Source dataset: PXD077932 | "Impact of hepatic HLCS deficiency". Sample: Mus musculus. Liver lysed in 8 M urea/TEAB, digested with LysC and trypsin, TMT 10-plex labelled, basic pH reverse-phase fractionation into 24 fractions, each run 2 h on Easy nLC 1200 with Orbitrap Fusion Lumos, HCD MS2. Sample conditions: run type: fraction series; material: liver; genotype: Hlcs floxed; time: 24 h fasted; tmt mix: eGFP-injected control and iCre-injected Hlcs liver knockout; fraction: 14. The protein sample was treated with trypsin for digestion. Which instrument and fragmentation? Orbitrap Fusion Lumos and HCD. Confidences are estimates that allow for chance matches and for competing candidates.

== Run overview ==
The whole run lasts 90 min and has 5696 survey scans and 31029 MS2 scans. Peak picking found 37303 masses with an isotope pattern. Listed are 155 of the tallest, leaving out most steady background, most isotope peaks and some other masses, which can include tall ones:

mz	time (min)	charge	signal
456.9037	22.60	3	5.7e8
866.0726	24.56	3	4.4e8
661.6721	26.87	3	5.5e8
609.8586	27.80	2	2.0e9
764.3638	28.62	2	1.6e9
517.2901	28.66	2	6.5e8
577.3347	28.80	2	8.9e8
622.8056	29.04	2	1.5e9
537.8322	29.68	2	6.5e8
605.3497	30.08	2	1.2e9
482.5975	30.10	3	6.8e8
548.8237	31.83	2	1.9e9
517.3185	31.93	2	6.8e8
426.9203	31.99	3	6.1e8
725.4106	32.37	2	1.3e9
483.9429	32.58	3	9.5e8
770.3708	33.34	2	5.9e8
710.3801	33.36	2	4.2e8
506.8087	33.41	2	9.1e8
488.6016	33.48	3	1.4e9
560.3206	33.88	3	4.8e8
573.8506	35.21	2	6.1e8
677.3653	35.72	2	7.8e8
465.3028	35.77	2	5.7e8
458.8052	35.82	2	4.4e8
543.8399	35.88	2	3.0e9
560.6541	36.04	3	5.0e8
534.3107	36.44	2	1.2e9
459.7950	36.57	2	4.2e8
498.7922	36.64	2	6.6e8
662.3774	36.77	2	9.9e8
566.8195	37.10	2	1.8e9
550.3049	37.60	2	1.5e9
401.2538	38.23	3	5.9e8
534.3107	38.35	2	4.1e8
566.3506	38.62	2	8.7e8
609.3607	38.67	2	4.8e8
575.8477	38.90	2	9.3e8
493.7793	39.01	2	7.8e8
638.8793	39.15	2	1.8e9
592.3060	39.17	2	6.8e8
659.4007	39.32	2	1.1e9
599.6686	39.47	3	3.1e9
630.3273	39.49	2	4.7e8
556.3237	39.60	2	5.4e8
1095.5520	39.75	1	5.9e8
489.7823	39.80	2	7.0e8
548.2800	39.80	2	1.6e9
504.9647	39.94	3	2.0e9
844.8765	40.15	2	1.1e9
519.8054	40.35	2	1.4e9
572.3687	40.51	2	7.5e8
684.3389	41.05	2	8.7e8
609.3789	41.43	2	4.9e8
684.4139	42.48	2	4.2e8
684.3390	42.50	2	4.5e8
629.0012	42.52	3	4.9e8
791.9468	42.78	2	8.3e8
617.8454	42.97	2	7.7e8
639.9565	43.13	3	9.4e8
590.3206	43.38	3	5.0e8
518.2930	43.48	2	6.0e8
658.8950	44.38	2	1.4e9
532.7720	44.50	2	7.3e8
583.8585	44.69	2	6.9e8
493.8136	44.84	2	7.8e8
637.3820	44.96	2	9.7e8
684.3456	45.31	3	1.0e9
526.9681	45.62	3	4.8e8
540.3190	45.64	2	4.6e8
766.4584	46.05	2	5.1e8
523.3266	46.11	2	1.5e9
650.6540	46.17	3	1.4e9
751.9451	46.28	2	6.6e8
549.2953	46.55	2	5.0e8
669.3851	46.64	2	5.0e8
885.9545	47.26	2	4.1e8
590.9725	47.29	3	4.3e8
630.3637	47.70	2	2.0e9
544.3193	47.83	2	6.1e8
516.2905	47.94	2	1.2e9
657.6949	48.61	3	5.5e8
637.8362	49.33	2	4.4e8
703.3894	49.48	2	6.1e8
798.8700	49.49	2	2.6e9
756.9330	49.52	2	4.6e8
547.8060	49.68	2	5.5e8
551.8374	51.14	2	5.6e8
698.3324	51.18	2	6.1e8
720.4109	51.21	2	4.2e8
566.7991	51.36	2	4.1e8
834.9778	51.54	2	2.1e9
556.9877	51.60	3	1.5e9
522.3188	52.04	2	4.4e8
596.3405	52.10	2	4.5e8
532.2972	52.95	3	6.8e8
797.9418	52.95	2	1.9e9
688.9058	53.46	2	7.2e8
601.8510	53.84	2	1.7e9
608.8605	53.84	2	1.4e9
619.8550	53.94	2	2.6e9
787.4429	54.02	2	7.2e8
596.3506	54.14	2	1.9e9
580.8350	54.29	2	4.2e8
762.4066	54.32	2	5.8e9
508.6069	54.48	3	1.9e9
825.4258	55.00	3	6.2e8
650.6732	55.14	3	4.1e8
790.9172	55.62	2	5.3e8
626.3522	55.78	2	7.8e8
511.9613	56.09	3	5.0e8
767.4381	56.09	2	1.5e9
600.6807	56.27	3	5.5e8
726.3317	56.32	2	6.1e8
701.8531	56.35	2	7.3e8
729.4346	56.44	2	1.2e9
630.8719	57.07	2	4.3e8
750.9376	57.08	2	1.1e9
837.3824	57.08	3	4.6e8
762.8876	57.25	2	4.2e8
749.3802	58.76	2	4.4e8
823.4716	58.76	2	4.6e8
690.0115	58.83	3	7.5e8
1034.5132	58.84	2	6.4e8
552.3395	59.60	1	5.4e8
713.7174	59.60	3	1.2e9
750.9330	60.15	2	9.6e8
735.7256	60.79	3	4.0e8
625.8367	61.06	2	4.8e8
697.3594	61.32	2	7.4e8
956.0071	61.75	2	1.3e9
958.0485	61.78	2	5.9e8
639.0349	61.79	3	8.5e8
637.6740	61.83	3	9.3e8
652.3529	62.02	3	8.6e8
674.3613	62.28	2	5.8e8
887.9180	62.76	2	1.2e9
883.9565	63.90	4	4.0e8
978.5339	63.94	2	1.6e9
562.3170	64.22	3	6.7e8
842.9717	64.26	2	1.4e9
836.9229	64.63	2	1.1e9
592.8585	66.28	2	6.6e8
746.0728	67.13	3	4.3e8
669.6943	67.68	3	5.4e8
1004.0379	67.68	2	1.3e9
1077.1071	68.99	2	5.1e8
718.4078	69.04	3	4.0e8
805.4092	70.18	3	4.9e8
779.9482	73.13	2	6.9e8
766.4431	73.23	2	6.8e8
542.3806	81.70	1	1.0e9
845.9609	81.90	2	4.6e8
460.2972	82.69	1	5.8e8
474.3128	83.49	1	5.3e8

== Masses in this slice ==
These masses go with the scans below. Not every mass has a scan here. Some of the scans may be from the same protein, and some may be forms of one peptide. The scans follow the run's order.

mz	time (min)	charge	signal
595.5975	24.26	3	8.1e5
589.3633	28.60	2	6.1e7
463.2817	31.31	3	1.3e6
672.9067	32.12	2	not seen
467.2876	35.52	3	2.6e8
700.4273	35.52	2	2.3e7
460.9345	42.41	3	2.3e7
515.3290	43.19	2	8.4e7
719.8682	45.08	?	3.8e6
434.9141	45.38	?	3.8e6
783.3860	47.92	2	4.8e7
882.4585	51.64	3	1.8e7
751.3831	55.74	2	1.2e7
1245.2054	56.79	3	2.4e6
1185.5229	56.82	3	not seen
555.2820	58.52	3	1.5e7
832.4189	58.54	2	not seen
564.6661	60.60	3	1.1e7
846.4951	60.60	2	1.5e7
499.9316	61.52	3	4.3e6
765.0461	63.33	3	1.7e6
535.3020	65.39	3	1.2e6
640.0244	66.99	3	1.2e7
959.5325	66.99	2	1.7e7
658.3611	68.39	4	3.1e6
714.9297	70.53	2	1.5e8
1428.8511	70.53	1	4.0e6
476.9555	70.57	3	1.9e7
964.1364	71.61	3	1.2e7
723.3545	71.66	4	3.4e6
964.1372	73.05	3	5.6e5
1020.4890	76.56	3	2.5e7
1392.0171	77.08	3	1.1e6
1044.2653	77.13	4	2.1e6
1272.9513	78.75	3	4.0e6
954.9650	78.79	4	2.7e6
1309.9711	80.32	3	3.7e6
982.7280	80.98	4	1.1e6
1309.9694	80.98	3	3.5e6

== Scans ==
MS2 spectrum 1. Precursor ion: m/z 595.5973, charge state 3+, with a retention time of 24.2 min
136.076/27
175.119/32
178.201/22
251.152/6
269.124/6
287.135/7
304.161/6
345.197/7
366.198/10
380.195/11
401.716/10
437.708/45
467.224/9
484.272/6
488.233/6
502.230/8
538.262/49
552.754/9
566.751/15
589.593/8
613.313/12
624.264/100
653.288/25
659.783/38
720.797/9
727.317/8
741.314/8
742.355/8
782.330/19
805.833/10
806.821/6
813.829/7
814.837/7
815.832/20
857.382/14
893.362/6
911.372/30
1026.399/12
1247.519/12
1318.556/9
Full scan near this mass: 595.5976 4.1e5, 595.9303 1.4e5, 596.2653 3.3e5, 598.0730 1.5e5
Top candidate: [TMT6plex]-DREEDEEDAYER
ID confidence: almost certain, 99%
Source protein: RNA-binding protein 25 (Rbm25, B2RY56)
Marked peaks:
- imm. Y, 136.08
- y1, 175.12
- b2++, 251.15
- y2-NH3, 287.14
- y2, 304.16
- b1, 345.20
- b4++, 380.20
- b5++, 437.71
- y3, 467.22
- b2-NH3, 484.27
- b6++, 502.23
- y4, 538.26
- b7++, 566.75
- precursor-H2O+++, 589.59
- b3-NH3, 613.31
- b8++, 624.26
- y5, 653.29
- b9++, 659.78
- y11++, 720.80
- b10++, 741.31
- b4-NH3, 742.36
- y6, 782.33
- b11++, 805.83
- b5-NH3, 857.38
- y7-H2O, 893.36
- y7, 911.37
- y8, 1026.40
- b8, 1247.52
- b9, 1318.56

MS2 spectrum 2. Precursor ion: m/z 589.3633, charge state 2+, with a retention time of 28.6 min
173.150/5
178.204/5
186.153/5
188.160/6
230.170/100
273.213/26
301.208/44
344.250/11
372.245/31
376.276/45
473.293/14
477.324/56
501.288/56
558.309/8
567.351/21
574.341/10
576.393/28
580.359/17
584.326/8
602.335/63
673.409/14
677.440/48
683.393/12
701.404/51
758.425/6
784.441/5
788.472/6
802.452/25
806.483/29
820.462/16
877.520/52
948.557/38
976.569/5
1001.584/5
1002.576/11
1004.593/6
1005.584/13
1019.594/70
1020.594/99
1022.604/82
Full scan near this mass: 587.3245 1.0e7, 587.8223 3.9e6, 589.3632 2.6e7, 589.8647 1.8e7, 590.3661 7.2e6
Top candidate: [TMT6plex]-AAETTVK[TMT6plex]
ID confidence: about even, 55%
Other candidates: [TMT6plex]-AEATVTK[TMT6plex] (less likely, 20%)
Marked peaks (first sequence):
- tag ion, 230.17
- a1, 273.21
- b1, 301.21
- a2, 344.25
- b2, 372.25
- y1, 376.28
- a3, 473.29
- b3, 501.29
- a4, 574.34
- y3, 576.39
- precursor-H2O++, 580.36
- b4-H2O, 584.33
- b4, 602.34
- y4, 677.44
- b6-H2O, 784.44
- y5-H2O, 788.47
- b6, 802.45
- y5, 806.48
- y6, 877.52

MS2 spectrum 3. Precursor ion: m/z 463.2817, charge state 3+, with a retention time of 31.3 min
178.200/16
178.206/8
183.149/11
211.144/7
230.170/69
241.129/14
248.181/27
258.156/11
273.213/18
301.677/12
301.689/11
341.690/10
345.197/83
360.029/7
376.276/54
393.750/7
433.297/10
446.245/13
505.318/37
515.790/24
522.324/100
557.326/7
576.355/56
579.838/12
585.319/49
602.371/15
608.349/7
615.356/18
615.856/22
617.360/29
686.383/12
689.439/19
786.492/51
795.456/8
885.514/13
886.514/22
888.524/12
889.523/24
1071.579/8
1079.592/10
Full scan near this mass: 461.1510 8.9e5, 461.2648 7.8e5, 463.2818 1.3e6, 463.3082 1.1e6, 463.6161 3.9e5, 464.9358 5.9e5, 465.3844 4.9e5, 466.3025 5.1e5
Top candidate: [TMT6plex]-N[Deamidated]TRPLAEK[TMT6plex]
ID confidence: almost certain, 99%
Source protein: Carboxylesterase 1E (Ces1e, Q64176)
Marked peaks:
- int(PL-CO), 183.15
- int(PL), 211.14
- tag ion, 230.17
- int(TR), 258.16
- b3++, 301.68
- b4-NH3++, 341.69
- b1, 345.20
- y1, 376.28
- y5++, 393.75
- b2, 446.25
- y2, 505.32
- y7++, 522.32
- y3, 576.36
- b3-NH3, 585.32
- y4, 689.44
- y5, 786.49
- b5-NH3, 795.46

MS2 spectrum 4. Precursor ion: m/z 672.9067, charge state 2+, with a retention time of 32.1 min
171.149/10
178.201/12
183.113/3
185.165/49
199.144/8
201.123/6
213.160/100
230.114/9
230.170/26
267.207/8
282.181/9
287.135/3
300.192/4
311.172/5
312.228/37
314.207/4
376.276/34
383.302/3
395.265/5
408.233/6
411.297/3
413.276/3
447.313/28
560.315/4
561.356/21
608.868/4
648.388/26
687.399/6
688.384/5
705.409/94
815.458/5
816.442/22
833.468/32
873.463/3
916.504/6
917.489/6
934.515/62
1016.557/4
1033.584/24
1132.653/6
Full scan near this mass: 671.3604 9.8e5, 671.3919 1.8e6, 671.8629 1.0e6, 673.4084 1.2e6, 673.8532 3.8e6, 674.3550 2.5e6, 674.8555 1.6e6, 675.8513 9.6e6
Top candidate: VLVVTQGSNAK[TMT6plex]
ID confidence: almost certain, 99%
Source protein: Complement C3 (C3, P01027)
Marked peaks:
- int(VV-CO), 171.15
- int(VT-H2O), 183.11
- a2, 185.17
- int(VV), 199.14
- int(VT), 201.12
- b2, 213.16
- int(TQ), 230.11
- tag ion, 230.17
- int(VVT-H2O), 282.18
- int(TQG), 287.14
- int(VVT), 300.19
- b3, 312.23
- y1, 376.28
- a4, 383.30
- y6-H2O++, 408.23
- b4, 411.30
- int(LVVT), 413.28
- y2, 447.31
- y3, 561.36
- y4, 648.39
- y5-H2O, 687.40
- y5-NH3, 688.38
- y5, 705.41
- y6-H2O, 815.46
- y6-NH3, 816.44
- y6, 833.47
- y7-H2O, 916.50
- y7-NH3, 917.49
- y7, 934.52
- y8-NH3, 1016.56
- y8, 1033.58
- y9, 1132.65

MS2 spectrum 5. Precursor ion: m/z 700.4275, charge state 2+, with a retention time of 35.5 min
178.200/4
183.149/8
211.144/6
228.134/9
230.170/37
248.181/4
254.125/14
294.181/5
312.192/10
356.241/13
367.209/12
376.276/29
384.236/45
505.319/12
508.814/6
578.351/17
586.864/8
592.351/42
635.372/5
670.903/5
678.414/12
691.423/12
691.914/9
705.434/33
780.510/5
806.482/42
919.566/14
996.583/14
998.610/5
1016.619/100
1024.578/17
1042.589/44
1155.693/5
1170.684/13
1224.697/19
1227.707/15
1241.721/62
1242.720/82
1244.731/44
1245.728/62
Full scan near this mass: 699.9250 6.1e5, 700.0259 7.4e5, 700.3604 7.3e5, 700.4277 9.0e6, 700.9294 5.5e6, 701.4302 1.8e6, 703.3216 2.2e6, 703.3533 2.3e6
Top candidate: LNRPLTLSEK[TMT6plex]
ID confidence: almost certain, 99%
Source protein: Aconitate hydratase, mitochondrial (Aco2, Q99KI0)
Marked peaks:
- int(PL-CO), 183.15
- int(PL), 211.14
- b2, 228.13
- tag ion, 230.17
- int(PLT-H2O), 294.18
- int(PLT), 312.19
- a3, 356.24
- b3-NH3, 367.21
- y1, 376.28
- b3, 384.24
- y2, 505.32
- y7++, 508.81
- y8-NH3++, 578.35
- y8++, 586.86
- y3, 592.35
- y9-NH3++, 635.37
- precursor-H2O++, 691.42
- precursor-NH3++, 691.91
- y4, 705.43
- y5, 806.48
- y6, 919.57
- a9, 996.58
- y7-H2O, 998.61
- y7, 1016.62
- b9, 1024.58
- y8-NH3, 1155.69

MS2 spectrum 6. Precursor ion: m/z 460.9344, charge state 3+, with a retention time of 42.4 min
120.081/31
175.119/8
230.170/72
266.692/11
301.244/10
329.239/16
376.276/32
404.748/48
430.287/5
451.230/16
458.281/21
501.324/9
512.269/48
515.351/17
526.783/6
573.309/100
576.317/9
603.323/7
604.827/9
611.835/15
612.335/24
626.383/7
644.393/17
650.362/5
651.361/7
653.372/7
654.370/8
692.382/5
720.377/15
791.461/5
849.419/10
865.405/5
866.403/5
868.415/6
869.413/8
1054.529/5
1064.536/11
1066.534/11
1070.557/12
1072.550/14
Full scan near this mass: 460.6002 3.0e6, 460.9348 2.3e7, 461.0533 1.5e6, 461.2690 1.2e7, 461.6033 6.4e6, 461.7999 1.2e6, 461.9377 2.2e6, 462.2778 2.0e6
Top candidate: [TMT6plex]-VEDFERK[TMT6plex]
ID confidence: almost certain, 99%
Source protein: Ectonucleoside triphosphate diphosphohydrolase 5 (Entpd5, Q9WUZ9)
Marked peaks:
- imm. F, 120.08
- tag ion, 230.17
- y2++, 266.69
- a1, 301.24
- b1, 329.24
- y1, 376.28
- y4++, 404.75
- a2, 430.29
- b2, 458.28
- y2-NH3, 515.35
- y6++, 526.78
- b3, 573.31
- y3-NH3, 644.39
- a4, 692.38
- b4, 720.38
- y4-NH3, 791.46
- b5, 849.42

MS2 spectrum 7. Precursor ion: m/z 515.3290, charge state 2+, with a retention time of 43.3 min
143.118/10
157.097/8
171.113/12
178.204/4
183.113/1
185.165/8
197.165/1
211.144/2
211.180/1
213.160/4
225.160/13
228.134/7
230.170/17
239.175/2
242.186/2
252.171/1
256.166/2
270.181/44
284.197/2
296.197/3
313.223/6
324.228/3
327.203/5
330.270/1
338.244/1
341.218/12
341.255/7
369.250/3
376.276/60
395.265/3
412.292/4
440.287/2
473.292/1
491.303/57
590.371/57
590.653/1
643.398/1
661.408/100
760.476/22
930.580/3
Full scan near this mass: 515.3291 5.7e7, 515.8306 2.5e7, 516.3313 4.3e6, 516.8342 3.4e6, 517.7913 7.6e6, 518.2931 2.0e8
Top candidate: VGLVAVDK[TMT6plex]
ID confidence: almost certain, 99%
Source protein: Complement C3 (C3, P01027) (or a close relative)
Marked peaks:
- int(GL-CO), 143.12
- b2, 157.10
- int(GL), 171.11
- int(LV-CO), 185.17
- int(LV), 213.16
- tag ion, 230.17
- a3, 242.19
- b3-H2O, 252.17
- b3, 270.18
- int(LVA), 284.20
- int(GLVA), 341.22
- a4, 341.26
- b4, 369.25
- y1, 376.28
- a5, 412.29
- b5, 440.29
- y2-H2O, 473.29
- y2, 491.30
- y3, 590.37
- y4-H2O, 643.40
- y4, 661.41
- y5, 760.48
- y7, 930.58

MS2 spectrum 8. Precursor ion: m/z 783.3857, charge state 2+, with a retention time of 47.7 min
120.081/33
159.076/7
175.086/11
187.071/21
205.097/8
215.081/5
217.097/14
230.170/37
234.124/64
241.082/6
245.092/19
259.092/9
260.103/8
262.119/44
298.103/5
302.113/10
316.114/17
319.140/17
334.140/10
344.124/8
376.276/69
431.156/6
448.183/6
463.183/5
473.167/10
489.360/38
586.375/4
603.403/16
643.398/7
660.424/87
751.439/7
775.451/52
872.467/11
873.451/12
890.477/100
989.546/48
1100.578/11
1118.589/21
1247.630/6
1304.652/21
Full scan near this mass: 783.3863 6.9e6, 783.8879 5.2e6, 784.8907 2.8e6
Top candidate: NFGEEVDDGNLK[TMT6plex]
ID confidence: almost certain, 99%
Source protein: Polyadenylate-binding protein (Pabpc4, Q6PHQ9)
Marked peaks:
- imm. F, 120.08
- int(GE-CO), 159.08
- int(GE), 187.07
- int(FG), 205.10
- tag ion, 230.17
- a2, 234.12
- int(EE-H2O), 241.08
- b2-NH3, 245.09
- int(EE), 259.09
- b2, 262.12
- int(GEE-H2O), 298.10
- b3-NH3, 302.11
- int(GEE), 316.11
- b3, 319.14
- int(FGE), 334.14
- y1, 376.28
- b4-NH3, 431.16
- b4, 448.18
- int(FGEE), 463.18
- y2, 489.36
- y3-NH3, 586.38
- y3, 603.40
- y4-NH3, 643.40
- y4, 660.42
- y5, 775.45
- y6-H2O, 872.47
- y6-NH3, 873.45
- y6, 890.48
- y7, 989.55
- y8-H2O, 1100.58
- y8, 1118.59
- y9, 1247.63
- y10, 1304.65

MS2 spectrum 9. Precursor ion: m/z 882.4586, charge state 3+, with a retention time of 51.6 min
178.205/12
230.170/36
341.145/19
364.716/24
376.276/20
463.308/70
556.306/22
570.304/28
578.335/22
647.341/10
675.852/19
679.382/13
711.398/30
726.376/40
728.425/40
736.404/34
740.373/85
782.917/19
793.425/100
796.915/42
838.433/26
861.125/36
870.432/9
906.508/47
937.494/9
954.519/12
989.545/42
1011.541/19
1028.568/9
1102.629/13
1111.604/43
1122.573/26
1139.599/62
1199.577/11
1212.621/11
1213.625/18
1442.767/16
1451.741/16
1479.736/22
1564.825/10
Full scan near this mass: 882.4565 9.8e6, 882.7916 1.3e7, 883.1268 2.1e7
Top candidate: [TMT6plex]-LNRDPEGQPGGELM[Oxidation]LGGTDSK[TMT6plex]
ID confidence: almost certain, 99%
Source protein: Cathepsin D (Ctsd, P18242)
Marked peaks:
- tag ion, 230.17
- int(PGGE), 341.15
- b4++, 364.72
- y1, 376.28
- y2, 463.31
- b8++, 570.30
- y3, 578.34
- b10++, 647.34
- b11++, 675.85
- y4, 679.38
- b4-NH3, 711.40
- b4, 728.43
- y5, 736.40
- b12++, 740.37
- y6, 793.43
- b13++, 796.92
- precursor-CH4SO+++, 861.13
- b14++, 870.43
- y7, 906.51
- b6-NH3, 937.49
- b6, 954.52
- y8-CH4SO, 989.55
- b7, 1011.54
- y9-CH4SO, 1102.63
- a8, 1111.60
- b8-NH3, 1122.57
- b8, 1139.60
- y13-CH4SO, 1442.77
- a12, 1451.74
- b12, 1479.74

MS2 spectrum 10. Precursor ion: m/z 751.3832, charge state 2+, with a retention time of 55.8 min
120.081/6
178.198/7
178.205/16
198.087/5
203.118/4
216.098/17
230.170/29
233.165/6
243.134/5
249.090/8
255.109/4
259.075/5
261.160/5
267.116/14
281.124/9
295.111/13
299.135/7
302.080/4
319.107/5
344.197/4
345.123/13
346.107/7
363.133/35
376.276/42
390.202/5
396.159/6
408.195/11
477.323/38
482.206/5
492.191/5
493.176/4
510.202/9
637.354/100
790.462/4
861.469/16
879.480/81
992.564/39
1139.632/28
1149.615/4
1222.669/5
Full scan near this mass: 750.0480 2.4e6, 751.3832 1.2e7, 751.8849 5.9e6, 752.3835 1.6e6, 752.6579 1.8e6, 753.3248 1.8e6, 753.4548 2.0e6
Top candidate: NTM[Oxidation]FLEIC[Carbamidomethyl]TK[TMT6plex]
ID confidence: almost certain, 99%
Source protein: Complement C3 (C3, P01027)
Marked peaks:
- imm. F, 120.08
- b2-H2O, 198.09
- b2, 216.10
- tag ion, 230.17
- int(FL-CO), 233.17
- int(LE), 243.13
- int(TM[Oxidation]), 249.09
- int(FL), 261.16
- int(M[Oxidation]F-CO), 267.12
- int(M[Oxidation]F), 295.11
- b3-CH4SO, 299.14
- b3-H2O, 345.12
- b3-NH3, 346.11
- b3, 363.13
- y1, 376.28
- int(FLE), 390.20
- int(TM[Oxidation]F), 396.16
- int(M[Oxidation]FL), 408.20
- y2, 477.32
- a4, 482.21
- b4-H2O, 492.19
- b4-NH3, 493.18
- b4, 510.20
- y3, 637.35
- y5-H2O, 861.47
- y5, 879.48
- y6, 992.56
- y7, 1139.63
- y8-CH4SO, 1222.67

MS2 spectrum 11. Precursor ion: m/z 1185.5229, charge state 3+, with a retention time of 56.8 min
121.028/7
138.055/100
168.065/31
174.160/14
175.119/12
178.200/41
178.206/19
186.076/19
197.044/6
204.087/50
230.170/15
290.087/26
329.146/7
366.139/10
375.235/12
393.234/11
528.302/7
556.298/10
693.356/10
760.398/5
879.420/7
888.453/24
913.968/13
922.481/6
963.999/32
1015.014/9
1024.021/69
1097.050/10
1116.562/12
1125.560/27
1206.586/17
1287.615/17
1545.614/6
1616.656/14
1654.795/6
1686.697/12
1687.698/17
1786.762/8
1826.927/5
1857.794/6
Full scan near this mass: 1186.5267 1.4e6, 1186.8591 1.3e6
Top candidate: [TMT6plex]-YYHGELSYLNVTR with an N-glycan of about 1711 Da, composition not settled
ID confidence: highly likely, 90%
Source protein: Cathepsin D (Ctsd, P18242)
Marked peaks:
- oxonium HexNAc fragment, 138.06
- oxonium HexNAc-2H2O, 168.07
- y1, 175.12
- oxonium HexNAc-H2O, 186.08
- oxonium HexNAc, 204.09
- tag ion, 230.17
- oxonium HexHexNAc, 366.14
- y3, 375.24
- b1, 393.23
- a2, 528.30
- b2, 556.30
- b3, 693.36
- b5, 879.42
- Y0++, 922.48
- Y1++, 1024.02
- Y2++, 1125.56
- Y3++, 1206.59
- Y4++, 1287.62

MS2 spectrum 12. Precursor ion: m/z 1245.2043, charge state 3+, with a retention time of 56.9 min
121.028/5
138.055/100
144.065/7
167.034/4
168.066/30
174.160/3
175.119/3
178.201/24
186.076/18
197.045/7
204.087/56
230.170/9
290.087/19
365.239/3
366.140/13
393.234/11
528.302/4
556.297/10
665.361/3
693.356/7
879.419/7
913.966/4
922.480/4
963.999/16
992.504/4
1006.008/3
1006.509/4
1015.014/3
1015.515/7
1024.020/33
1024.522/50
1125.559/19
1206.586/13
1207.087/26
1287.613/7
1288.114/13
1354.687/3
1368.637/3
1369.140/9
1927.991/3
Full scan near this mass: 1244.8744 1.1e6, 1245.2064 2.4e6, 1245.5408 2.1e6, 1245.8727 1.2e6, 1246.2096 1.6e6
Top candidate: [TMT6plex]-YYHGELSYLN[Glycan:HexNAc3Hex6NeuGc1]VTR isolated at M+1
ID confidence: highly likely, 90%
Source protein: Cathepsin D (Ctsd, P18242)
Marked peaks:
- oxonium HexNAc fragment, 138.06
- oxonium HexNAc fragment, 144.07
- oxonium HexNAc-2H2O, 168.07
- y1, 175.12
- oxonium HexNAc-H2O, 186.08
- oxonium HexNAc, 204.09
- tag ion, 230.17
- oxonium NeuGc-H2O, 290.09
- a1, 365.24
- oxonium HexHexNAc, 366.14
- b1, 393.23
- a2, 528.30
- b2, 556.30
- a3, 665.36
- b3, 693.36
- b5, 879.42
- Y0++, 922.48
- b6, 992.50
- Y1++, 1024.02
- Y1++ M+1, 1024.52
- Y2++, 1125.56
- Y3++, 1206.59
- Y3++ M+1, 1207.09
- Y4++, 1287.61
- Y4++ M+1, 1288.11
- Y5++, 1368.64
- Y5++ M+1, 1369.14

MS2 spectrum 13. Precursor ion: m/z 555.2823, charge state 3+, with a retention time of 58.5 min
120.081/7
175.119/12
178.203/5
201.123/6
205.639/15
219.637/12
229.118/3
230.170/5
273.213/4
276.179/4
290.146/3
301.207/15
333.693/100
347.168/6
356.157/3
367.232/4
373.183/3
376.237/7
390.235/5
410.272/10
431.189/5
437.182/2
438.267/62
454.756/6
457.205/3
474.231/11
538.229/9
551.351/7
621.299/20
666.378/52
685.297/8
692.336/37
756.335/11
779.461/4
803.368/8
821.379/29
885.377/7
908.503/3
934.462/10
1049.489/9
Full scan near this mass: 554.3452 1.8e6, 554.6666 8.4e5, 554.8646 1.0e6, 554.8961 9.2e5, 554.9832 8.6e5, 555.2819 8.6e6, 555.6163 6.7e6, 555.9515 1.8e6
Top candidate: [TMT6plex]-AHLDIEAFTM[Oxidation]DR
ID confidence: almost certain, 99%
Source protein: Argininosuccinate synthase (Ass1, P16460)
Marked peaks:
- imm. F, 120.08
- y1, 175.12
- int(LD-CO), 201.12
- b2++, 219.64
- int(LD), 229.12
- tag ion, 230.17
- a1, 273.21
- b3++, 276.18
- y2, 290.15
- b1, 301.21
- b4++, 333.69
- y3-CH4SO, 373.18
- b5++, 390.24
- a2, 410.27
- y3, 437.18
- b2, 438.27
- b6++, 454.76
- y4-CH4SO, 474.23
- y4, 538.23
- b3, 551.35
- y5-CH4SO, 621.30
- b4, 666.38
- y5, 685.30
- y6-CH4SO, 692.34
- y6, 756.34
- b5, 779.46
- y7-CH4SO, 821.38
- y7, 885.38
- b6, 908.50
- y8-CH4SO, 934.46
- y9-CH4SO, 1049.49

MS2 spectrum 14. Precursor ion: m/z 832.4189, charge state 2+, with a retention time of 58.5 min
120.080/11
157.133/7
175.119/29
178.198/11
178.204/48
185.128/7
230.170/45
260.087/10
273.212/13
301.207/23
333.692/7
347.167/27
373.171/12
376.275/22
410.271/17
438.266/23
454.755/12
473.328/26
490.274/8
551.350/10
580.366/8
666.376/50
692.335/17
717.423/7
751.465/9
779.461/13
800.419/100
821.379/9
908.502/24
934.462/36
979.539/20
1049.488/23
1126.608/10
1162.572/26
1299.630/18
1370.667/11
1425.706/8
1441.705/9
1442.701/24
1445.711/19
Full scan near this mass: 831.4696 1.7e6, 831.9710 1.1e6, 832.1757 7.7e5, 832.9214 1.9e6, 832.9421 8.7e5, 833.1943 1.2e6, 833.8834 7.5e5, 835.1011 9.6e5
The same neutral mass as scan 13, at another charge and at about the same time. Recurring here: scan 13's b1, b2, b3, b4, b5, b6, b6++ and y1.
Top candidate: [TMT6plex]-AHLDIEAFTM[Oxidation]DR
ID confidence: almost certain, 99%
Source protein: Argininosuccinate synthase (Ass1, P16460)
Marked peaks:
- imm. F, 120.08
- y1, 175.12
- tag ion, 230.17
- a1, 273.21
- b1, 301.21
- a2, 410.27
- b2, 438.27
- b6++, 454.76
- b7++, 490.27
- b3, 551.35
- b4, 666.38
- y6-CH4SO, 692.34
- a5, 751.47
- b5, 779.46
- precursor-CH4SO++, 800.42
- y7-CH4SO, 821.38
- b6, 908.50
- y8-CH4SO, 934.46
- b7, 979.54
- y9-CH4SO, 1049.49
- b8, 1126.61
- y10-CH4SO, 1162.57
- y11-CH4SO, 1299.63

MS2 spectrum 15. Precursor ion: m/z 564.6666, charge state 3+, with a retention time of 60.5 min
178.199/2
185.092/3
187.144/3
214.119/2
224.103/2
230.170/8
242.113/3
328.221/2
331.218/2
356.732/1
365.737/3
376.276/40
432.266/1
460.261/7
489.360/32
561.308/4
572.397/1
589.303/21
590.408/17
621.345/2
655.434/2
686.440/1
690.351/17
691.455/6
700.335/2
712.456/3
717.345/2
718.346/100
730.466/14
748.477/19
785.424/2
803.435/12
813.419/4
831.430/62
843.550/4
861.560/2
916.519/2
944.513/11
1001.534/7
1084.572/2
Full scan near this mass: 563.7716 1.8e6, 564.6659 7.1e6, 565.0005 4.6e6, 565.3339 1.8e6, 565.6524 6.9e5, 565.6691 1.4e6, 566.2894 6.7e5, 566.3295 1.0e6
Top candidate: [TMT6plex]-TEEELLGTTLK[TMT6plex]
ID confidence: almost certain, 99%
Source protein: Carboxylesterase 1E (Ces1e, Q64176)
Marked peaks:
- tag ion, 230.17
- b1, 331.22
- y5-H2O++, 365.74
- y1, 376.28
- a2, 432.27
- b2, 460.26
- y2, 489.36
- a3, 561.31
- y3-H2O, 572.40
- b3, 589.30
- y3, 590.41
- a4, 690.35
- y4, 691.46
- b4-H2O, 700.34
- b4, 718.35
- y5-H2O, 730.47
- y5, 748.48
- a5, 803.44
- b5-H2O, 813.42
- b5, 831.43
- y6-H2O, 843.55
- y6, 861.56
- a6, 916.52
- b6, 944.51
- b7, 1001.53
- b8-H2O, 1084.57

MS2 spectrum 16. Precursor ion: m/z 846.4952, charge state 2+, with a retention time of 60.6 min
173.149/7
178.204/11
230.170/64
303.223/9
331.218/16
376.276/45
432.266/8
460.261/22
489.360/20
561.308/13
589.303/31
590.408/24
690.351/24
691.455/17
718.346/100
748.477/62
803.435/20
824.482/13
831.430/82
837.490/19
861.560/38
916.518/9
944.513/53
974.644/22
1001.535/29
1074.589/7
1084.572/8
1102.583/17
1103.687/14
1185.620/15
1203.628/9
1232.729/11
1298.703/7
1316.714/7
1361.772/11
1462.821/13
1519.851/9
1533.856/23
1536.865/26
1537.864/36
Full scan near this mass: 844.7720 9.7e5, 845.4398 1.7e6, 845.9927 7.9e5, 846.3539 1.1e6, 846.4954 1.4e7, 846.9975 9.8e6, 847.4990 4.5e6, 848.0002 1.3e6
The same neutral mass as scan 15, in a different charge state and at about the same time. The peaks in common include scan 15's b6, b7, y1, y2, y3, y4, y5 and y6.
Top candidate: [TMT6plex]-TEEELLGTTLK[TMT6plex]
ID confidence: almost certain, 99%
Source protein: Carboxylesterase 1E (Ces1e, Q64176)
Marked peaks:
- tag ion, 230.17
- a1, 303.22
- b1, 331.22
- y1, 376.28
- a2, 432.27
- b2, 460.26
- y2, 489.36
- a3, 561.31
- b3, 589.30
- y3, 590.41
- a4, 690.35
- y4, 691.46
- b4, 718.35
- y5, 748.48
- a5, 803.44
- b5, 831.43
- precursor-H2O++, 837.49
- y6, 861.56
- a6, 916.52
- b6, 944.51
- y7, 974.64
- b7, 1001.54
- a8, 1074.59
- b8-H2O, 1084.57
- b8, 1102.58
- y8, 1103.69
- b9-H2O, 1185.62
- b9, 1203.63
- y9, 1232.73
- b10-H2O, 1298.70
- b10, 1316.71
- y10, 1361.77

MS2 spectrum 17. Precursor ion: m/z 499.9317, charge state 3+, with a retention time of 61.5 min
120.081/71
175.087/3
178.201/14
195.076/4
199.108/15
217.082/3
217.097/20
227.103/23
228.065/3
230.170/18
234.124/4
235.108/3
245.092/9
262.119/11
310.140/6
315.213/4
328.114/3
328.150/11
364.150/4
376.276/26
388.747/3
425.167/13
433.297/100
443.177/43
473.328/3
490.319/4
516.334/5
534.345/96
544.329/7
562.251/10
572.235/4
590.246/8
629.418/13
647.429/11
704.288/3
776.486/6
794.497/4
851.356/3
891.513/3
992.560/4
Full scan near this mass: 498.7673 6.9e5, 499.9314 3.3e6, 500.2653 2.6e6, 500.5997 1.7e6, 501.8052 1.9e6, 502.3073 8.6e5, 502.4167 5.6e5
Top candidate: FNPETDFLTGK[TMT6plex]
ID confidence: almost certain, 99%
Source protein: Aconitate hydratase, mitochondrial (Aco2, Q99KI0)
Marked peaks:
- imm. F, 120.08
- int(PE-CO), 199.11
- int(TD), 217.08
- int(PE), 227.10
- tag ion, 230.17
- a2, 234.12
- b2-NH3, 245.09
- b2, 262.12
- int(PET-H2O), 310.14
- y4-H2O++, 315.21
- int(PET), 328.15
- int(TDF), 364.15
- y1, 376.28
- y5-H2O++, 388.75
- y2, 433.30
- int(PETD), 443.18
- y3-H2O, 516.33
- y3, 534.35
- b5-NH3, 572.24
- int(PETDF), 590.25
- y4-H2O, 629.42
- y4, 647.43
- b6, 704.29
- y5-H2O, 776.49
- y5, 794.50
- b7, 851.36
- y6-H2O, 891.51
- y7-H2O, 992.56

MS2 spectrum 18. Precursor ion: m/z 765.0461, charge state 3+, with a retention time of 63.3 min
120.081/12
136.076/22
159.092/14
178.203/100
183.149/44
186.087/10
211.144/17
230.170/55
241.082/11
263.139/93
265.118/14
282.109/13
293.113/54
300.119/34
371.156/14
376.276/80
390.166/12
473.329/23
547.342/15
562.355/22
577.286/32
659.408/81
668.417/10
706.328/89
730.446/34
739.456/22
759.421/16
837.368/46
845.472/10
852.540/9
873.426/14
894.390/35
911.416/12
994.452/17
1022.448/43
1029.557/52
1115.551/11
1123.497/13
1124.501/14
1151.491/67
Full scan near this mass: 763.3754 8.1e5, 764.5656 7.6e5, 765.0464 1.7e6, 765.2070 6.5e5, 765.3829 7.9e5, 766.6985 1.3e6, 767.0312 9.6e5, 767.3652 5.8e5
Top candidate: [TMT6plex]-TMDEMGQEIPSDAPWK[TMT6plex]
ID confidence: almost certain, 99%
Source protein: Amine oxidase [flavin-containing] B (Maob, Q8BW75)
Marked peaks:
- imm. W, 159.09
- int(IP-CO), 183.15
- int(GQ), 186.09
- int(IP), 211.14
- tag ion, 230.17
- int(PSD-H2O), 282.11
- int(PSD), 300.12
- int(PSDA), 371.16
- y1, 376.28
- y2, 562.36
- b3, 577.29
- y3, 659.41
- b4, 706.33
- y4, 730.45
- b5, 837.37
- y5, 845.47
- b6, 894.39
- a7, 994.45
- b7, 1022.45
- y7, 1029.56
- a8, 1123.50
- a8 M+1, 1124.50
- b8, 1151.49

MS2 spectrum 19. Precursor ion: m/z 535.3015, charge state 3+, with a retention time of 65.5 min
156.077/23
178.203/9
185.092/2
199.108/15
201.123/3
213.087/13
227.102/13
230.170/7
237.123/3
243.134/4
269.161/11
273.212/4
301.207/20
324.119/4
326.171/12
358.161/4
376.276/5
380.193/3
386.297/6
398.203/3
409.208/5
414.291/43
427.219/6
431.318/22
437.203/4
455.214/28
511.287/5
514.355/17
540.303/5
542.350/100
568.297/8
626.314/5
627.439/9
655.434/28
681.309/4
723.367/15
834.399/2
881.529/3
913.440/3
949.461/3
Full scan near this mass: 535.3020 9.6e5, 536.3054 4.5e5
Top candidate: [TMT6plex]-ALQLPEPDLEIH
ID confidence: almost certain, 99%
Source protein: Transmembrane protein 126A (Tmem126a, Q9D8Y1)
Marked peaks:
- y1, 156.08
- int(PD-CO), 185.09
- int(PE-CO), 199.11
- int(PD), 213.09
- int(PE), 227.10
- tag ion, 230.17
- int(LE), 243.13
- y2, 269.16
- a1, 273.21
- b1, 301.21
- int(PDL), 326.17
- int(DLE), 358.16
- y3-H2O, 380.19
- a2, 386.30
- y3, 398.20
- b2, 414.29
- int(EPDL), 455.21
- y4, 511.29
- a3, 514.36
- b3, 542.35
- int(PDLEI), 568.30
- y5, 626.31
- a4, 627.44
- b4, 655.43
- int(PEPDLE), 681.31
- y6, 723.37
- y7-H2O, 834.40
- b6, 881.53
- y8, 949.46

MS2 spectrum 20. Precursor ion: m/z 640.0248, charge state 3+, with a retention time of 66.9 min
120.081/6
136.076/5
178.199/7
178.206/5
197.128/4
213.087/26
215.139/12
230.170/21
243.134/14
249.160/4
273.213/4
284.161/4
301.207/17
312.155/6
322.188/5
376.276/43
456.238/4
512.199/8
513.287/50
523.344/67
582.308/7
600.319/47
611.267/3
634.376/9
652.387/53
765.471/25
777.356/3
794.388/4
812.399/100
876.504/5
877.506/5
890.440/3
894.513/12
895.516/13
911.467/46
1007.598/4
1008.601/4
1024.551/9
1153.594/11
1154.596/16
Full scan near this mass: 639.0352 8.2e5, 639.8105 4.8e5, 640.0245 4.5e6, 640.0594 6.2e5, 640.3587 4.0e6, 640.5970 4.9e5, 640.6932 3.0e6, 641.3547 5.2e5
Top candidate: [TMT6plex]-APN[Deamidated]SPDVLEIEFK[TMT6plex]
ID confidence: almost certain, 98%
Source protein: Argininosuccinate synthase (Ass1, P16460)
Marked peaks:
- imm. F, 120.08
- int(PN[Deamidated]), 213.09
- int(LE-CO), 215.14
- tag ion, 230.17
- int(LE), 243.13
- a1, 273.21
- b1, 301.21
- int(PDV), 312.16
- y1, 376.28
- int(PN[Deamidated]SPD), 512.20
- b3, 513.29
- y2, 523.34
- b4-H2O, 582.31
- b4, 600.32
- int(PN[Deamidated]SPDV), 611.27
- y3-H2O, 634.38
- y3, 652.39
- y4, 765.47
- b6-H2O, 794.39
- b6, 812.40
- y5-H2O, 876.50
- y5-H2O M+1, 877.51
- y5, 894.51
- y5 M+1, 895.52
- b7, 911.47
- y6, 1007.60
- y6 M+1, 1008.60
- b8, 1024.55
- b9, 1153.59

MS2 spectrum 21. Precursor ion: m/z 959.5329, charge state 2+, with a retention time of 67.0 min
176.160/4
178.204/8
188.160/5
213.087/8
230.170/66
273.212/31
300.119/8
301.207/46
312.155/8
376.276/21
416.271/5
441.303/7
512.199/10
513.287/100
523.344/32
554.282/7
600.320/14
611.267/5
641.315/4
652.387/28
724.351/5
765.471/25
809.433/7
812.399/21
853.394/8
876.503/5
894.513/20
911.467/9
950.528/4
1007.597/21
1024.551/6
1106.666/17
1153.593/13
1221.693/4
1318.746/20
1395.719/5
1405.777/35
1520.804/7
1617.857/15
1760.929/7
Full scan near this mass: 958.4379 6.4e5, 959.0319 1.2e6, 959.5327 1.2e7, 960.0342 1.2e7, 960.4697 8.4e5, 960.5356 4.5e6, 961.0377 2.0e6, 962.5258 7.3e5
The same neutral mass as scan 20, in a different charge state and at about the same time. Recurring here: that scan's b8, b9, y1, y2, y3, y4, y5 and y6.
Top candidate: [TMT6plex]-APN[Deamidated]SPDVLEIEFK[TMT6plex]
ID confidence: almost certain, 99%
Source protein: Argininosuccinate synthase (Ass1, P16460)
Marked peaks:
- int(PN[Deamidated]), 213.09
- tag ion, 230.17
- a1, 273.21
- int(PN[Deamidated]S), 300.12
- b1, 301.21
- int(PDV), 312.16
- y1, 376.28
- int(PN[Deamidated]SPD), 512.20
- b3, 513.29
- y2, 523.34
- int(PDVLE), 554.28
- b4, 600.32
- int(PN[Deamidated]SPDV), 611.27
- y3, 652.39
- y4, 765.47
- y12++, 809.43
- b6, 812.40
- y5-H2O, 876.50
- y5, 894.51
- b7, 911.47
- precursor-H2O++, 950.53
- y6, 1007.60
- b8, 1024.55
- y7, 1106.67
- b9, 1153.59
- y8, 1221.69
- y9, 1318.75
- b11, 1395.72
- y10, 1405.78
- y11, 1520.80
- y12, 1617.86

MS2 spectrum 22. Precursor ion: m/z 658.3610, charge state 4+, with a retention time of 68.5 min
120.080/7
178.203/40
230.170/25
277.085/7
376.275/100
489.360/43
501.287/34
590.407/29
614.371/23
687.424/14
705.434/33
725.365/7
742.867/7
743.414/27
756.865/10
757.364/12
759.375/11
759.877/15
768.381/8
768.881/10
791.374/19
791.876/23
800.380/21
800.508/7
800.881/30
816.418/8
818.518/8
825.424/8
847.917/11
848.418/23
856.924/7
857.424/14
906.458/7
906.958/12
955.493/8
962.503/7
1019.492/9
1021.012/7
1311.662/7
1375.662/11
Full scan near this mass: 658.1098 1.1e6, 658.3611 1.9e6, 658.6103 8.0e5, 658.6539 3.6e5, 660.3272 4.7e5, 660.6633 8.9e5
Top candidate: [TMT6plex]-AAELEM[Oxidation]ELNEHSLVIDTLK[TMT6plex] isolated at M+1
ID confidence: almost certain, 99%
Source protein: Prefoldin subunit 2 (Pfdn2, O70591)
Marked peaks:
- tag ion, 230.17
- int(EM[Oxidation]), 277.09
- y1, 376.28
- y2, 489.36
- b3, 501.29
- y3, 590.41
- b4, 614.37
- y4-H2O, 687.42
- y4, 705.43
- b5, 743.41
- b11++, 756.87
- b11++ M+1, 757.36
- b12-H2O++, 791.37
- b12-H2O++ M+1, 791.88
- b12++, 800.38
- y5-H2O, 800.51
- b12++ M+1, 800.88
- y5, 818.52
- b13-H2O++, 847.92
- b13-H2O++ M+1, 848.42
- b13++, 856.92
- b13++ M+1, 857.42
- b14++, 906.46
- b14++ M+1, 906.96
- b7-CH4SO, 955.49
- b7, 1019.49
- b10-CH4SO, 1311.66
- b10, 1375.66

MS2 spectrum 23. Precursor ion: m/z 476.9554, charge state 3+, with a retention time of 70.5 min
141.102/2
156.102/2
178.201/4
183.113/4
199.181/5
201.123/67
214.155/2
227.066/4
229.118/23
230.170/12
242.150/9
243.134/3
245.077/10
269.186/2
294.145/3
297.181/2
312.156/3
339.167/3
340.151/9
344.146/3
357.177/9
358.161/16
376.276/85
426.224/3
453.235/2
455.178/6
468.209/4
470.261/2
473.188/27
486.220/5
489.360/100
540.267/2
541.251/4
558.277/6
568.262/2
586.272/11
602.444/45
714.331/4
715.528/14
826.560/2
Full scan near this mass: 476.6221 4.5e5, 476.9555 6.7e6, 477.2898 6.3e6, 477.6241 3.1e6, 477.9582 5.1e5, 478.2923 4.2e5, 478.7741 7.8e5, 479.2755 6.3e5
Top candidate: DLEDLQILIK[TMT6plex]
ID confidence: almost certain, 99%
Source protein: Aconitate hydratase, mitochondrial (Aco2, Q99KI0)
Marked peaks:
- a2, 201.12
- int(LQ-CO), 214.16
- int(ED-H2O), 227.07
- b2, 229.12
- tag ion, 230.17
- int(LQ), 242.15
- int(LE), 243.13
- int(ED), 245.08
- b3-H2O, 340.15
- int(DLQ), 357.18
- b3, 358.16
- y1, 376.28
- b4-H2O, 455.18
- int(DLQI), 470.26
- b4, 473.19
- int(EDLQ), 486.22
- y2, 489.36
- a5, 558.28
- b5-H2O, 568.26
- b5, 586.27
- y3, 602.44
- b6, 714.33
- y4, 715.53
- y5-NH3, 826.56

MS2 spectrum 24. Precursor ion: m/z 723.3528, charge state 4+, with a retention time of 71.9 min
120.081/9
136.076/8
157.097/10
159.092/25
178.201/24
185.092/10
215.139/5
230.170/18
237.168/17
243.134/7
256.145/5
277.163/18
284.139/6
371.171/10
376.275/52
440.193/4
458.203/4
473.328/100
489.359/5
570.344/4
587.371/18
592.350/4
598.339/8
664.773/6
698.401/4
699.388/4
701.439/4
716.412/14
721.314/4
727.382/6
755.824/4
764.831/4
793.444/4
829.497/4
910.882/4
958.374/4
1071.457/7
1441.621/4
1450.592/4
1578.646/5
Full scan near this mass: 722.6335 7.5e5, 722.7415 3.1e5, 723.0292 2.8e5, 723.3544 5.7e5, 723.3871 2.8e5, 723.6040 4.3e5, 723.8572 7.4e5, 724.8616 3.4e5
Top candidate: SPWSMDENLMHISYEAGILENPK[TMT6plex]
ID confidence: almost certain, 99%
Source protein: Argininosuccinate synthase (Ass1, P16460)
Marked peaks:
- imm. Y, 136.08
- a2, 157.10
- imm. W, 159.09
- b2, 185.09
- int(LE-CO), 215.14
- tag ion, 230.17
- y2++, 237.17
- int(LE), 243.13
- int(PW-CO), 256.15
- int(PW), 284.14
- b3, 371.17
- y1, 376.28
- b4-H2O, 440.19
- b4, 458.20
- y2, 473.33
- y3-NH3, 570.34
- y3, 587.37
- b11++, 664.77
- y4-H2O, 698.40
- y4-NH3, 699.39
- y4, 716.41
- b12++, 721.31
- b13-H2O++, 755.82
- b13++, 764.83
- y5, 829.50
- b15++, 910.88
- b12, 1441.62

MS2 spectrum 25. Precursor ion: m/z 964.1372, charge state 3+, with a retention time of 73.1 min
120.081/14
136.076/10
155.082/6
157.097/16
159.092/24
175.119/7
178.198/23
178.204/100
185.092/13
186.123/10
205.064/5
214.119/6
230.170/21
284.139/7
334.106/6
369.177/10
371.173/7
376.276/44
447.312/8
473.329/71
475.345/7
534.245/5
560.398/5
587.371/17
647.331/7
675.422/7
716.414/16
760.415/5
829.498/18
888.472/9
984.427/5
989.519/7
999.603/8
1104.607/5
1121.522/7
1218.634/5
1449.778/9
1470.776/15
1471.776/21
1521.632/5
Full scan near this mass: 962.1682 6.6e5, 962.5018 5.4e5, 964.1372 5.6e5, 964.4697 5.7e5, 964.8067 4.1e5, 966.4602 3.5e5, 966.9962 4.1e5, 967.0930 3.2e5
Same neutral mass as scan 24, in a different charge state. Shared peaks include scan 24's b2, b3, y1, y2, y3, y4 and y5.
Top candidate: SPWSMDENLMHISYEAGILENPK[TMT6plex]
ID confidence: highly likely, 90%
Source protein: Argininosuccinate synthase (Ass1, P16460)
Marked peaks:
- imm. Y, 136.08
- a2, 157.10
- imm. W, 159.09
- b2, 185.09
- tag ion, 230.17
- int(PW), 284.14
- int(SMD), 334.11
- b3, 371.17
- y1, 376.28
- y2, 473.33
- y3, 587.37
- y4, 716.41
- y5, 829.50
- y7, 999.60
- y11, 1449.78

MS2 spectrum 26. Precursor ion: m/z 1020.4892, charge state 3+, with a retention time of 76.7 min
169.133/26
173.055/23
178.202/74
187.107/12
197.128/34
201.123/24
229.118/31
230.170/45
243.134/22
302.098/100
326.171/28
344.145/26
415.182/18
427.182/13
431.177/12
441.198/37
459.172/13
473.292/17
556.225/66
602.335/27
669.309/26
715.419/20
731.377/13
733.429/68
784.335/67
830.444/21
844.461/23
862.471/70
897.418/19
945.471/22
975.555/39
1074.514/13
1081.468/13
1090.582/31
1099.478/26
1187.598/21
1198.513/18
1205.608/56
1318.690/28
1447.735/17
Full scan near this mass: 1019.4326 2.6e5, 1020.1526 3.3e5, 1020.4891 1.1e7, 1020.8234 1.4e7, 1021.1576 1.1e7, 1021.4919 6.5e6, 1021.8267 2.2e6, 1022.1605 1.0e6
Top candidate: DGELPVEDDIDLSDVELDDLEK[TMT6plex]DEL
ID confidence: highly likely, 90%
Source protein: Protein disulfide-isomerase A6 (Pdia6, Q922R8)
Marked peaks:
- int(PV-CO), 169.13
- b2, 173.06
- int(PV), 197.13
- int(LS), 201.12
- int(VE), 229.12
- tag ion, 230.17
- y2-H2O, 243.13
- b3, 302.10
- int(PVE), 326.17
- int(VED), 344.15
- b4, 415.18
- int(DLSD), 431.18
- int(PVED), 441.20
- int(VEDD), 459.17
- int(K[TMT6plex]D), 473.29
- int(PVEDD), 556.23
- int(EK[TMT6plex]D), 602.34
- int(PVEDDI), 669.31
- y4-H2O, 715.42
- int(EK[TMT6plex]DE), 731.38
- y4, 733.43
- y5-H2O, 844.46
- y5, 862.47
- y6, 975.56
- y7, 1090.58
- y8-H2O, 1187.60
- b11, 1198.51
- y8, 1205.61
- y9, 1318.69
- y10, 1447.74

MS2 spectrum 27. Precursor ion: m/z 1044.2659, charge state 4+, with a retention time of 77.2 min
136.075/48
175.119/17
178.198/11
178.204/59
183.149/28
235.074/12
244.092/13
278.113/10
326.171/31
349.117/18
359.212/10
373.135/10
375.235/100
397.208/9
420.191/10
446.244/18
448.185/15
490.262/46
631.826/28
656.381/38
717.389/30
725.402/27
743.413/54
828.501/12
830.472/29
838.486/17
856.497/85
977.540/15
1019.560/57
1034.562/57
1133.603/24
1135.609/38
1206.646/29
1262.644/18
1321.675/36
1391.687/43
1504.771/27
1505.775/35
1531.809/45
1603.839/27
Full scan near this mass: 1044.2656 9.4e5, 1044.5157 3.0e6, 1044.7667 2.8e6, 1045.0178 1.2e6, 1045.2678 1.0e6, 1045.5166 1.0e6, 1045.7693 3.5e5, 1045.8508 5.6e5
Top candidate: [TMT6plex]-ESPLSLYNEELVSM[Oxidation]NVQGDYEPIDATGFININ[Deamidated]SLR
ID confidence: almost certain, 98%
Source protein: Argininosuccinate synthase (Ass1, P16460)
Marked peaks:
- imm. Y, 136.08
- y1, 175.12
- int(SM[Oxidation]), 235.07
- int(NE), 244.09
- int(YN), 278.11
- int(PID), 326.17
- int(SM[Oxidation]N), 349.12
- b1, 359.21
- int(NEE), 373.14
- y3, 375.24
- int(PIDA), 397.21
- b2, 446.24
- int(VSM[Oxidation]N), 448.19
- y4, 490.26
- b4, 656.38
- y6, 717.39
- b5-H2O, 725.40
- b5, 743.41
- a6, 828.50
- y7, 830.47
- b6-H2O, 838.49
- b6, 856.50
- y8, 977.54
- b7, 1019.56
- y9, 1034.56
- b8, 1133.60
- y10, 1135.61
- y11, 1206.65
- b9, 1262.64
- y12, 1321.68
- b10, 1391.69
- b11, 1504.77
- b11 M+1, 1505.78
- y14, 1531.81
- b12, 1603.84

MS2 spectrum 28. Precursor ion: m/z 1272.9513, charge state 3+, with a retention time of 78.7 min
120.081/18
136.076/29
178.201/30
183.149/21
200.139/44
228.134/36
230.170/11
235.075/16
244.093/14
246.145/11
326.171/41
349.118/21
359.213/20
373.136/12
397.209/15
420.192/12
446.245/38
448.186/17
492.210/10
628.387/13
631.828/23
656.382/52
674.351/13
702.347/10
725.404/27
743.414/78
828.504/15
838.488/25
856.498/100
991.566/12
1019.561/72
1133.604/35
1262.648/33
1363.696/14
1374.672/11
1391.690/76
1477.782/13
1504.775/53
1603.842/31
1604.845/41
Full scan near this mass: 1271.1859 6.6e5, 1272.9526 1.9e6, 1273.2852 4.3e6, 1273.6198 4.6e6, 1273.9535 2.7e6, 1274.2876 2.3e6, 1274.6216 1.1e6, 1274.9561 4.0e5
Compared with scan 27, this peptide measures about 357.20 Da lighter. Shared peaks include that scan's b5, b6, b7, b8, b9, b10, b11 and b12.
Top candidate: [TMT6plex]-ESPLSLYNEELVSM[Oxidation]NVQGDYEPIDATGFININ
ID confidence: highly likely, 85%
Source protein: Argininosuccinate synthase (Ass1, P16460)
Marked peaks:
- imm. F, 120.08
- imm. Y, 136.08
- y2-H2O, 228.13
- tag ion, 230.17
- int(SM[Oxidation]), 235.08
- int(NE), 244.09
- y2, 246.15
- int(PID), 326.17
- int(SM[Oxidation]N), 349.12
- b1, 359.21
- int(NEE), 373.14
- int(PIDA), 397.21
- b2, 446.25
- int(VSM[Oxidation]N), 448.19
- a4, 628.39
- b4, 656.38
- b5-H2O, 725.40
- b5, 743.41
- a6, 828.50
- b6-H2O, 838.49
- b6, 856.50
- a7, 991.57
- b7, 1019.56
- b8, 1133.60
- b9, 1262.65
- a10, 1363.70
- b10-NH3, 1374.67
- b10, 1391.69
- b11, 1504.78
- b12, 1603.84
- b12 M+1, 1604.85

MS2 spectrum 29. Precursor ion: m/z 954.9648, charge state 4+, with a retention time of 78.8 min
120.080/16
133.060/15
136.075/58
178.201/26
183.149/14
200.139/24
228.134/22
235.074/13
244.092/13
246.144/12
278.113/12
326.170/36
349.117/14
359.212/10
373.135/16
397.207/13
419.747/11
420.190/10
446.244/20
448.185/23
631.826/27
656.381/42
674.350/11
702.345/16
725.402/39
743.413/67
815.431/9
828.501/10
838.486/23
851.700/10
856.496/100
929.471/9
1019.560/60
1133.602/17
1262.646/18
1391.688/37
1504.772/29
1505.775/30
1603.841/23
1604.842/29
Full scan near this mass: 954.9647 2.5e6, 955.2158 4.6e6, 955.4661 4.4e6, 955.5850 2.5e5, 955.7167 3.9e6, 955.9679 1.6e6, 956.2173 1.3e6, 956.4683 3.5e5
Same neutral mass as scan 28, at another charge and at about the same time. Shared peaks include scan 28's b6, b7, b8, b9, b10, b11, b12 and y2.
Top candidate: [TMT6plex]-ESPLSLYNEELVSM[Oxidation]NVQGDYEPIDATGFININ
ID confidence: highly likely, 85%
Source protein: Argininosuccinate synthase (Ass1, P16460)
Marked peaks:
- imm. F, 120.08
- y1, 133.06
- imm. Y, 136.08
- y2-H2O, 228.13
- int(SM[Oxidation]), 235.07
- int(NE), 244.09
- y2, 246.14
- int(YN), 278.11
- int(PID), 326.17
- int(SM[Oxidation]N), 349.12
- b1, 359.21
- int(NEE), 373.14
- int(PIDA), 397.21
- b2, 446.24
- int(VSM[Oxidation]N), 448.19
- b4, 656.38
- b5-H2O, 725.40
- b5, 743.41
- a6, 828.50
- b6-H2O, 838.49
- b6, 856.50
- b7, 1019.56
- b8, 1133.60
- b9, 1262.65
- b10, 1391.69
- b11, 1504.77
- b11 M+1, 1505.78
- b12, 1603.84
- b12 M+1, 1604.84

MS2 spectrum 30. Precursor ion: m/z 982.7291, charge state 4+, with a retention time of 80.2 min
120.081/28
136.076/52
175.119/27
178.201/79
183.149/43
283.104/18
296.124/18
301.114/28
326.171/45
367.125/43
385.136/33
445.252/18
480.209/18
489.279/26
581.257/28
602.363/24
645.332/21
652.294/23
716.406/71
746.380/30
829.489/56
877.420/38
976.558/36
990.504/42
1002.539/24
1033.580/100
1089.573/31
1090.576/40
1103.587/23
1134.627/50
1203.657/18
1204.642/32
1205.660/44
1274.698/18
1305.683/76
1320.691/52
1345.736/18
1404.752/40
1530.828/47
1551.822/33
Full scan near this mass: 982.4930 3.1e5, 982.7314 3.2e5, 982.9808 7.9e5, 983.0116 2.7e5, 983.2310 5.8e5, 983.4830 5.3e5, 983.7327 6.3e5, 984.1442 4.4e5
Top candidate: ESPLSLYNEELVSMNVQGDYEPIDATGFININSLR
ID confidence: highly likely, 90%
Source protein: Argininosuccinate synthase (Ass1, P16460)
Marked peaks:
- imm. F, 120.08
- imm. Y, 136.08
- y1, 175.12
- b3-H2O, 296.12
- int(QGD), 301.11
- int(PID), 326.17
- y4, 489.28
- y5, 602.36
- y6, 716.41
- y7, 829.49
- y8, 976.56
- y9, 1033.58
- y10, 1134.63
- y11, 1205.66
- y12, 1320.69
- y14, 1530.83

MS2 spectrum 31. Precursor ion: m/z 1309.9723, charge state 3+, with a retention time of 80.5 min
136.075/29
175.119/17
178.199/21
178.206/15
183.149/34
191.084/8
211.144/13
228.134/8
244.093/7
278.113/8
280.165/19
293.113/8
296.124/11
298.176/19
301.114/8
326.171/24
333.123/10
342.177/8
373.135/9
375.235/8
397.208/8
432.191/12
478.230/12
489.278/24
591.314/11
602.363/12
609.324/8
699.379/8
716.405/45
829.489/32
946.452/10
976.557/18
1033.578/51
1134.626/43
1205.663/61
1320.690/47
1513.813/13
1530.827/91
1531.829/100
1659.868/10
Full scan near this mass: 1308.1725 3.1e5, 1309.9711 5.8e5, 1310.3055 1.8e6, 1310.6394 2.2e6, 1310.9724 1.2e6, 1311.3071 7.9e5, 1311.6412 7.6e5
The same neutral mass as scan 30, at another charge and at about the same time. The peaks in common include scan 30's y6, y7, y8, y9, y10, y11, y12 and y14.
Top candidate: ESPLSLYNEELVSMNVQGDYEPIDATGFININSLR
ID confidence: highly likely, 90%
Source protein: Argininosuccinate synthase (Ass1, P16460)
Marked peaks:
- imm. Y, 136.08
- y1, 175.12
- int(PL-CO), 183.15
- int(PL), 211.14
- int(VQ), 228.13
- int(NE), 244.09
- int(YN), 278.11
- int(SPL-H2O), 280.17
- int(YE), 293.11
- b3-H2O, 296.12
- int(SPL), 298.18
- int(QGD), 301.11
- int(PID), 326.17
- int(SMN), 333.12
- int(NVQ), 342.18
- int(NEE), 373.14
- y3, 375.24
- int(PIDA), 397.21
- int(VSMN), 432.19
- int(SLYN), 478.23
- y4, 489.28
- y5, 602.36
- b6-H2O, 609.32
- y6-NH3, 699.38
- y6, 716.41
- y7, 829.49
- y8, 976.56
- y9, 1033.58
- y10, 1134.63
- y11, 1205.66
- y12, 1320.69
- y14-NH3, 1513.81
- y14, 1530.83
- y14 M+1, 1531.83
- y15, 1659.87

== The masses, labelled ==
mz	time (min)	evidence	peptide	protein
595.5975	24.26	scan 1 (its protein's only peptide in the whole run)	[TMT6plex]-DREEDEEDAYER	Rbm25 (rests on one peptide)
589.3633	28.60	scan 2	[TMT6plex]-AAETTVK[TMT6plex] (uncertain)	-
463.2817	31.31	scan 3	[TMT6plex]-N[Deamidated]TRPLAEK[TMT6plex]	Ces1e
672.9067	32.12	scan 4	VLVVTQGSNAK[TMT6plex]	C3
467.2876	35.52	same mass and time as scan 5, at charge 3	LNRPLTLSEK[TMT6plex]	Aco2
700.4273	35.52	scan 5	LNRPLTLSEK[TMT6plex]	Aco2
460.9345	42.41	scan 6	[TMT6plex]-VEDFERK[TMT6plex]	Entpd5
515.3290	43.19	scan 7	VGLVAVDK[TMT6plex]	C3 (or a close relative)
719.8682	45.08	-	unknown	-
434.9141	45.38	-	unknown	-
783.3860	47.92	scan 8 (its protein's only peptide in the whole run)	NFGEEVDDGNLK[TMT6plex]	Pabpc4 (rests on one peptide)
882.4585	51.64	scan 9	[TMT6plex]-LNRDPEGQPGGELM[Oxidation]LGGTDSK[TMT6plex]	Ctsd
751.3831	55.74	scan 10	NTM[Oxidation]FLEIC[Carbamidomethyl]TK[TMT6plex]	C3
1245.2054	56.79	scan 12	[TMT6plex]-YYHGELSYLN[Glycan:HexNAc3Hex6NeuGc1]VTR isolated at M+1	Ctsd
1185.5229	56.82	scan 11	[TMT6plex]-YYHGELSYLNVTR carrying about 1711 Da of N-glycan of unsettled composition	Ctsd
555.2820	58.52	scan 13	[TMT6plex]-AHLDIEAFTM[Oxidation]DR	Ass1
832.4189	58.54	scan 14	[TMT6plex]-AHLDIEAFTM[Oxidation]DR	Ass1
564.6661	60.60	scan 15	[TMT6plex]-TEEELLGTTLK[TMT6plex]	Ces1e
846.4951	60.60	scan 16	[TMT6plex]-TEEELLGTTLK[TMT6plex]	Ces1e
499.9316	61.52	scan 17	FNPETDFLTGK[TMT6plex]	Aco2
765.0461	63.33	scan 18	[TMT6plex]-TMDEMGQEIPSDAPWK[TMT6plex]	Maob
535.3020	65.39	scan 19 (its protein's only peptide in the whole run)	[TMT6plex]-ALQLPEPDLEIH	Tmem126a (rests on one peptide)
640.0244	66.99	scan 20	[TMT6plex]-APN[Deamidated]SPDVLEIEFK[TMT6plex]	Ass1
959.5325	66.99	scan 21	[TMT6plex]-APN[Deamidated]SPDVLEIEFK[TMT6plex]	Ass1
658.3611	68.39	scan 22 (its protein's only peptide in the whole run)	[TMT6plex]-AAELEM[Oxidation]ELNEHSLVIDTLK[TMT6plex] isolated at M+1	Pfdn2 (rests on one peptide)
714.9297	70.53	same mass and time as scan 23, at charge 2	DLEDLQILIK[TMT6plex]	Aco2
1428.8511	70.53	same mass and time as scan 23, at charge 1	DLEDLQILIK[TMT6plex]	Aco2
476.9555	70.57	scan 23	DLEDLQILIK[TMT6plex]	Aco2
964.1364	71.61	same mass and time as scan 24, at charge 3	SPWSMDENLMHISYEAGILENPK[TMT6plex]	Ass1
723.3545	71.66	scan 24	SPWSMDENLMHISYEAGILENPK[TMT6plex]	Ass1
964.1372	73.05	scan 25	SPWSMDENLMHISYEAGILENPK[TMT6plex]	Ass1
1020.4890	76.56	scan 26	DGELPVEDDIDLSDVELDDLEK[TMT6plex]DEL	Pdia6
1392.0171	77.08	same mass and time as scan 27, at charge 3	[TMT6plex]-ESPLSLYNEELVSM[Oxidation]NVQGDYEPIDATGFININ[Deamidated]SLR	Ass1
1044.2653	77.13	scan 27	[TMT6plex]-ESPLSLYNEELVSM[Oxidation]NVQGDYEPIDATGFININ[Deamidated]SLR	Ass1
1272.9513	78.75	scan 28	[TMT6plex]-ESPLSLYNEELVSM[Oxidation]NVQGDYEPIDATGFININ	Ass1
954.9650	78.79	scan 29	[TMT6plex]-ESPLSLYNEELVSM[Oxidation]NVQGDYEPIDATGFININ	Ass1
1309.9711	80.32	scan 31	ESPLSLYNEELVSMNVQGDYEPIDATGFININSLR	Ass1
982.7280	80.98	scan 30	ESPLSLYNEELVSMNVQGDYEPIDATGFININSLR	Ass1
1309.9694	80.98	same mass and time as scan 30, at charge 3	ESPLSLYNEELVSMNVQGDYEPIDATGFININSLR	Ass1

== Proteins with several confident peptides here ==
- Scans 3, 15 and 16: 2 peptides of Carboxylesterase 1E (Ces1e, Q64176). These scans cover residues 260-267 and 290-300 of its 562 residues.
- Scans 4, 7 and 10: 3 peptides of Complement C3 (C3, P01027). These scans cover residues 388-398, 592-599 and 1382-1391 of its 1663 residues. 1 of the peptides could also come from a close relative.
- Scans 5, 17 and 23: 3 peptides of Aconitate hydratase, mitochondrial (Aco2, Q99KI0). These scans cover residues 59-68, 507-517 and 578-587 of its 780 residues.
- Scans 9, 11 and 12: 2 peptides of Cathepsin D (Ctsd, P18242). These scans cover residues 231-264 of its 410 residues.
- Scans 13, 14, 20, 21, 24, 25, 27, 28, 29, 30 and 31: 5 peptides of Argininosuccinate synthase (Ass1, P16460). These scans cover residues 177-199, 216-228, 293-304 and 364-398 of its 412 residues.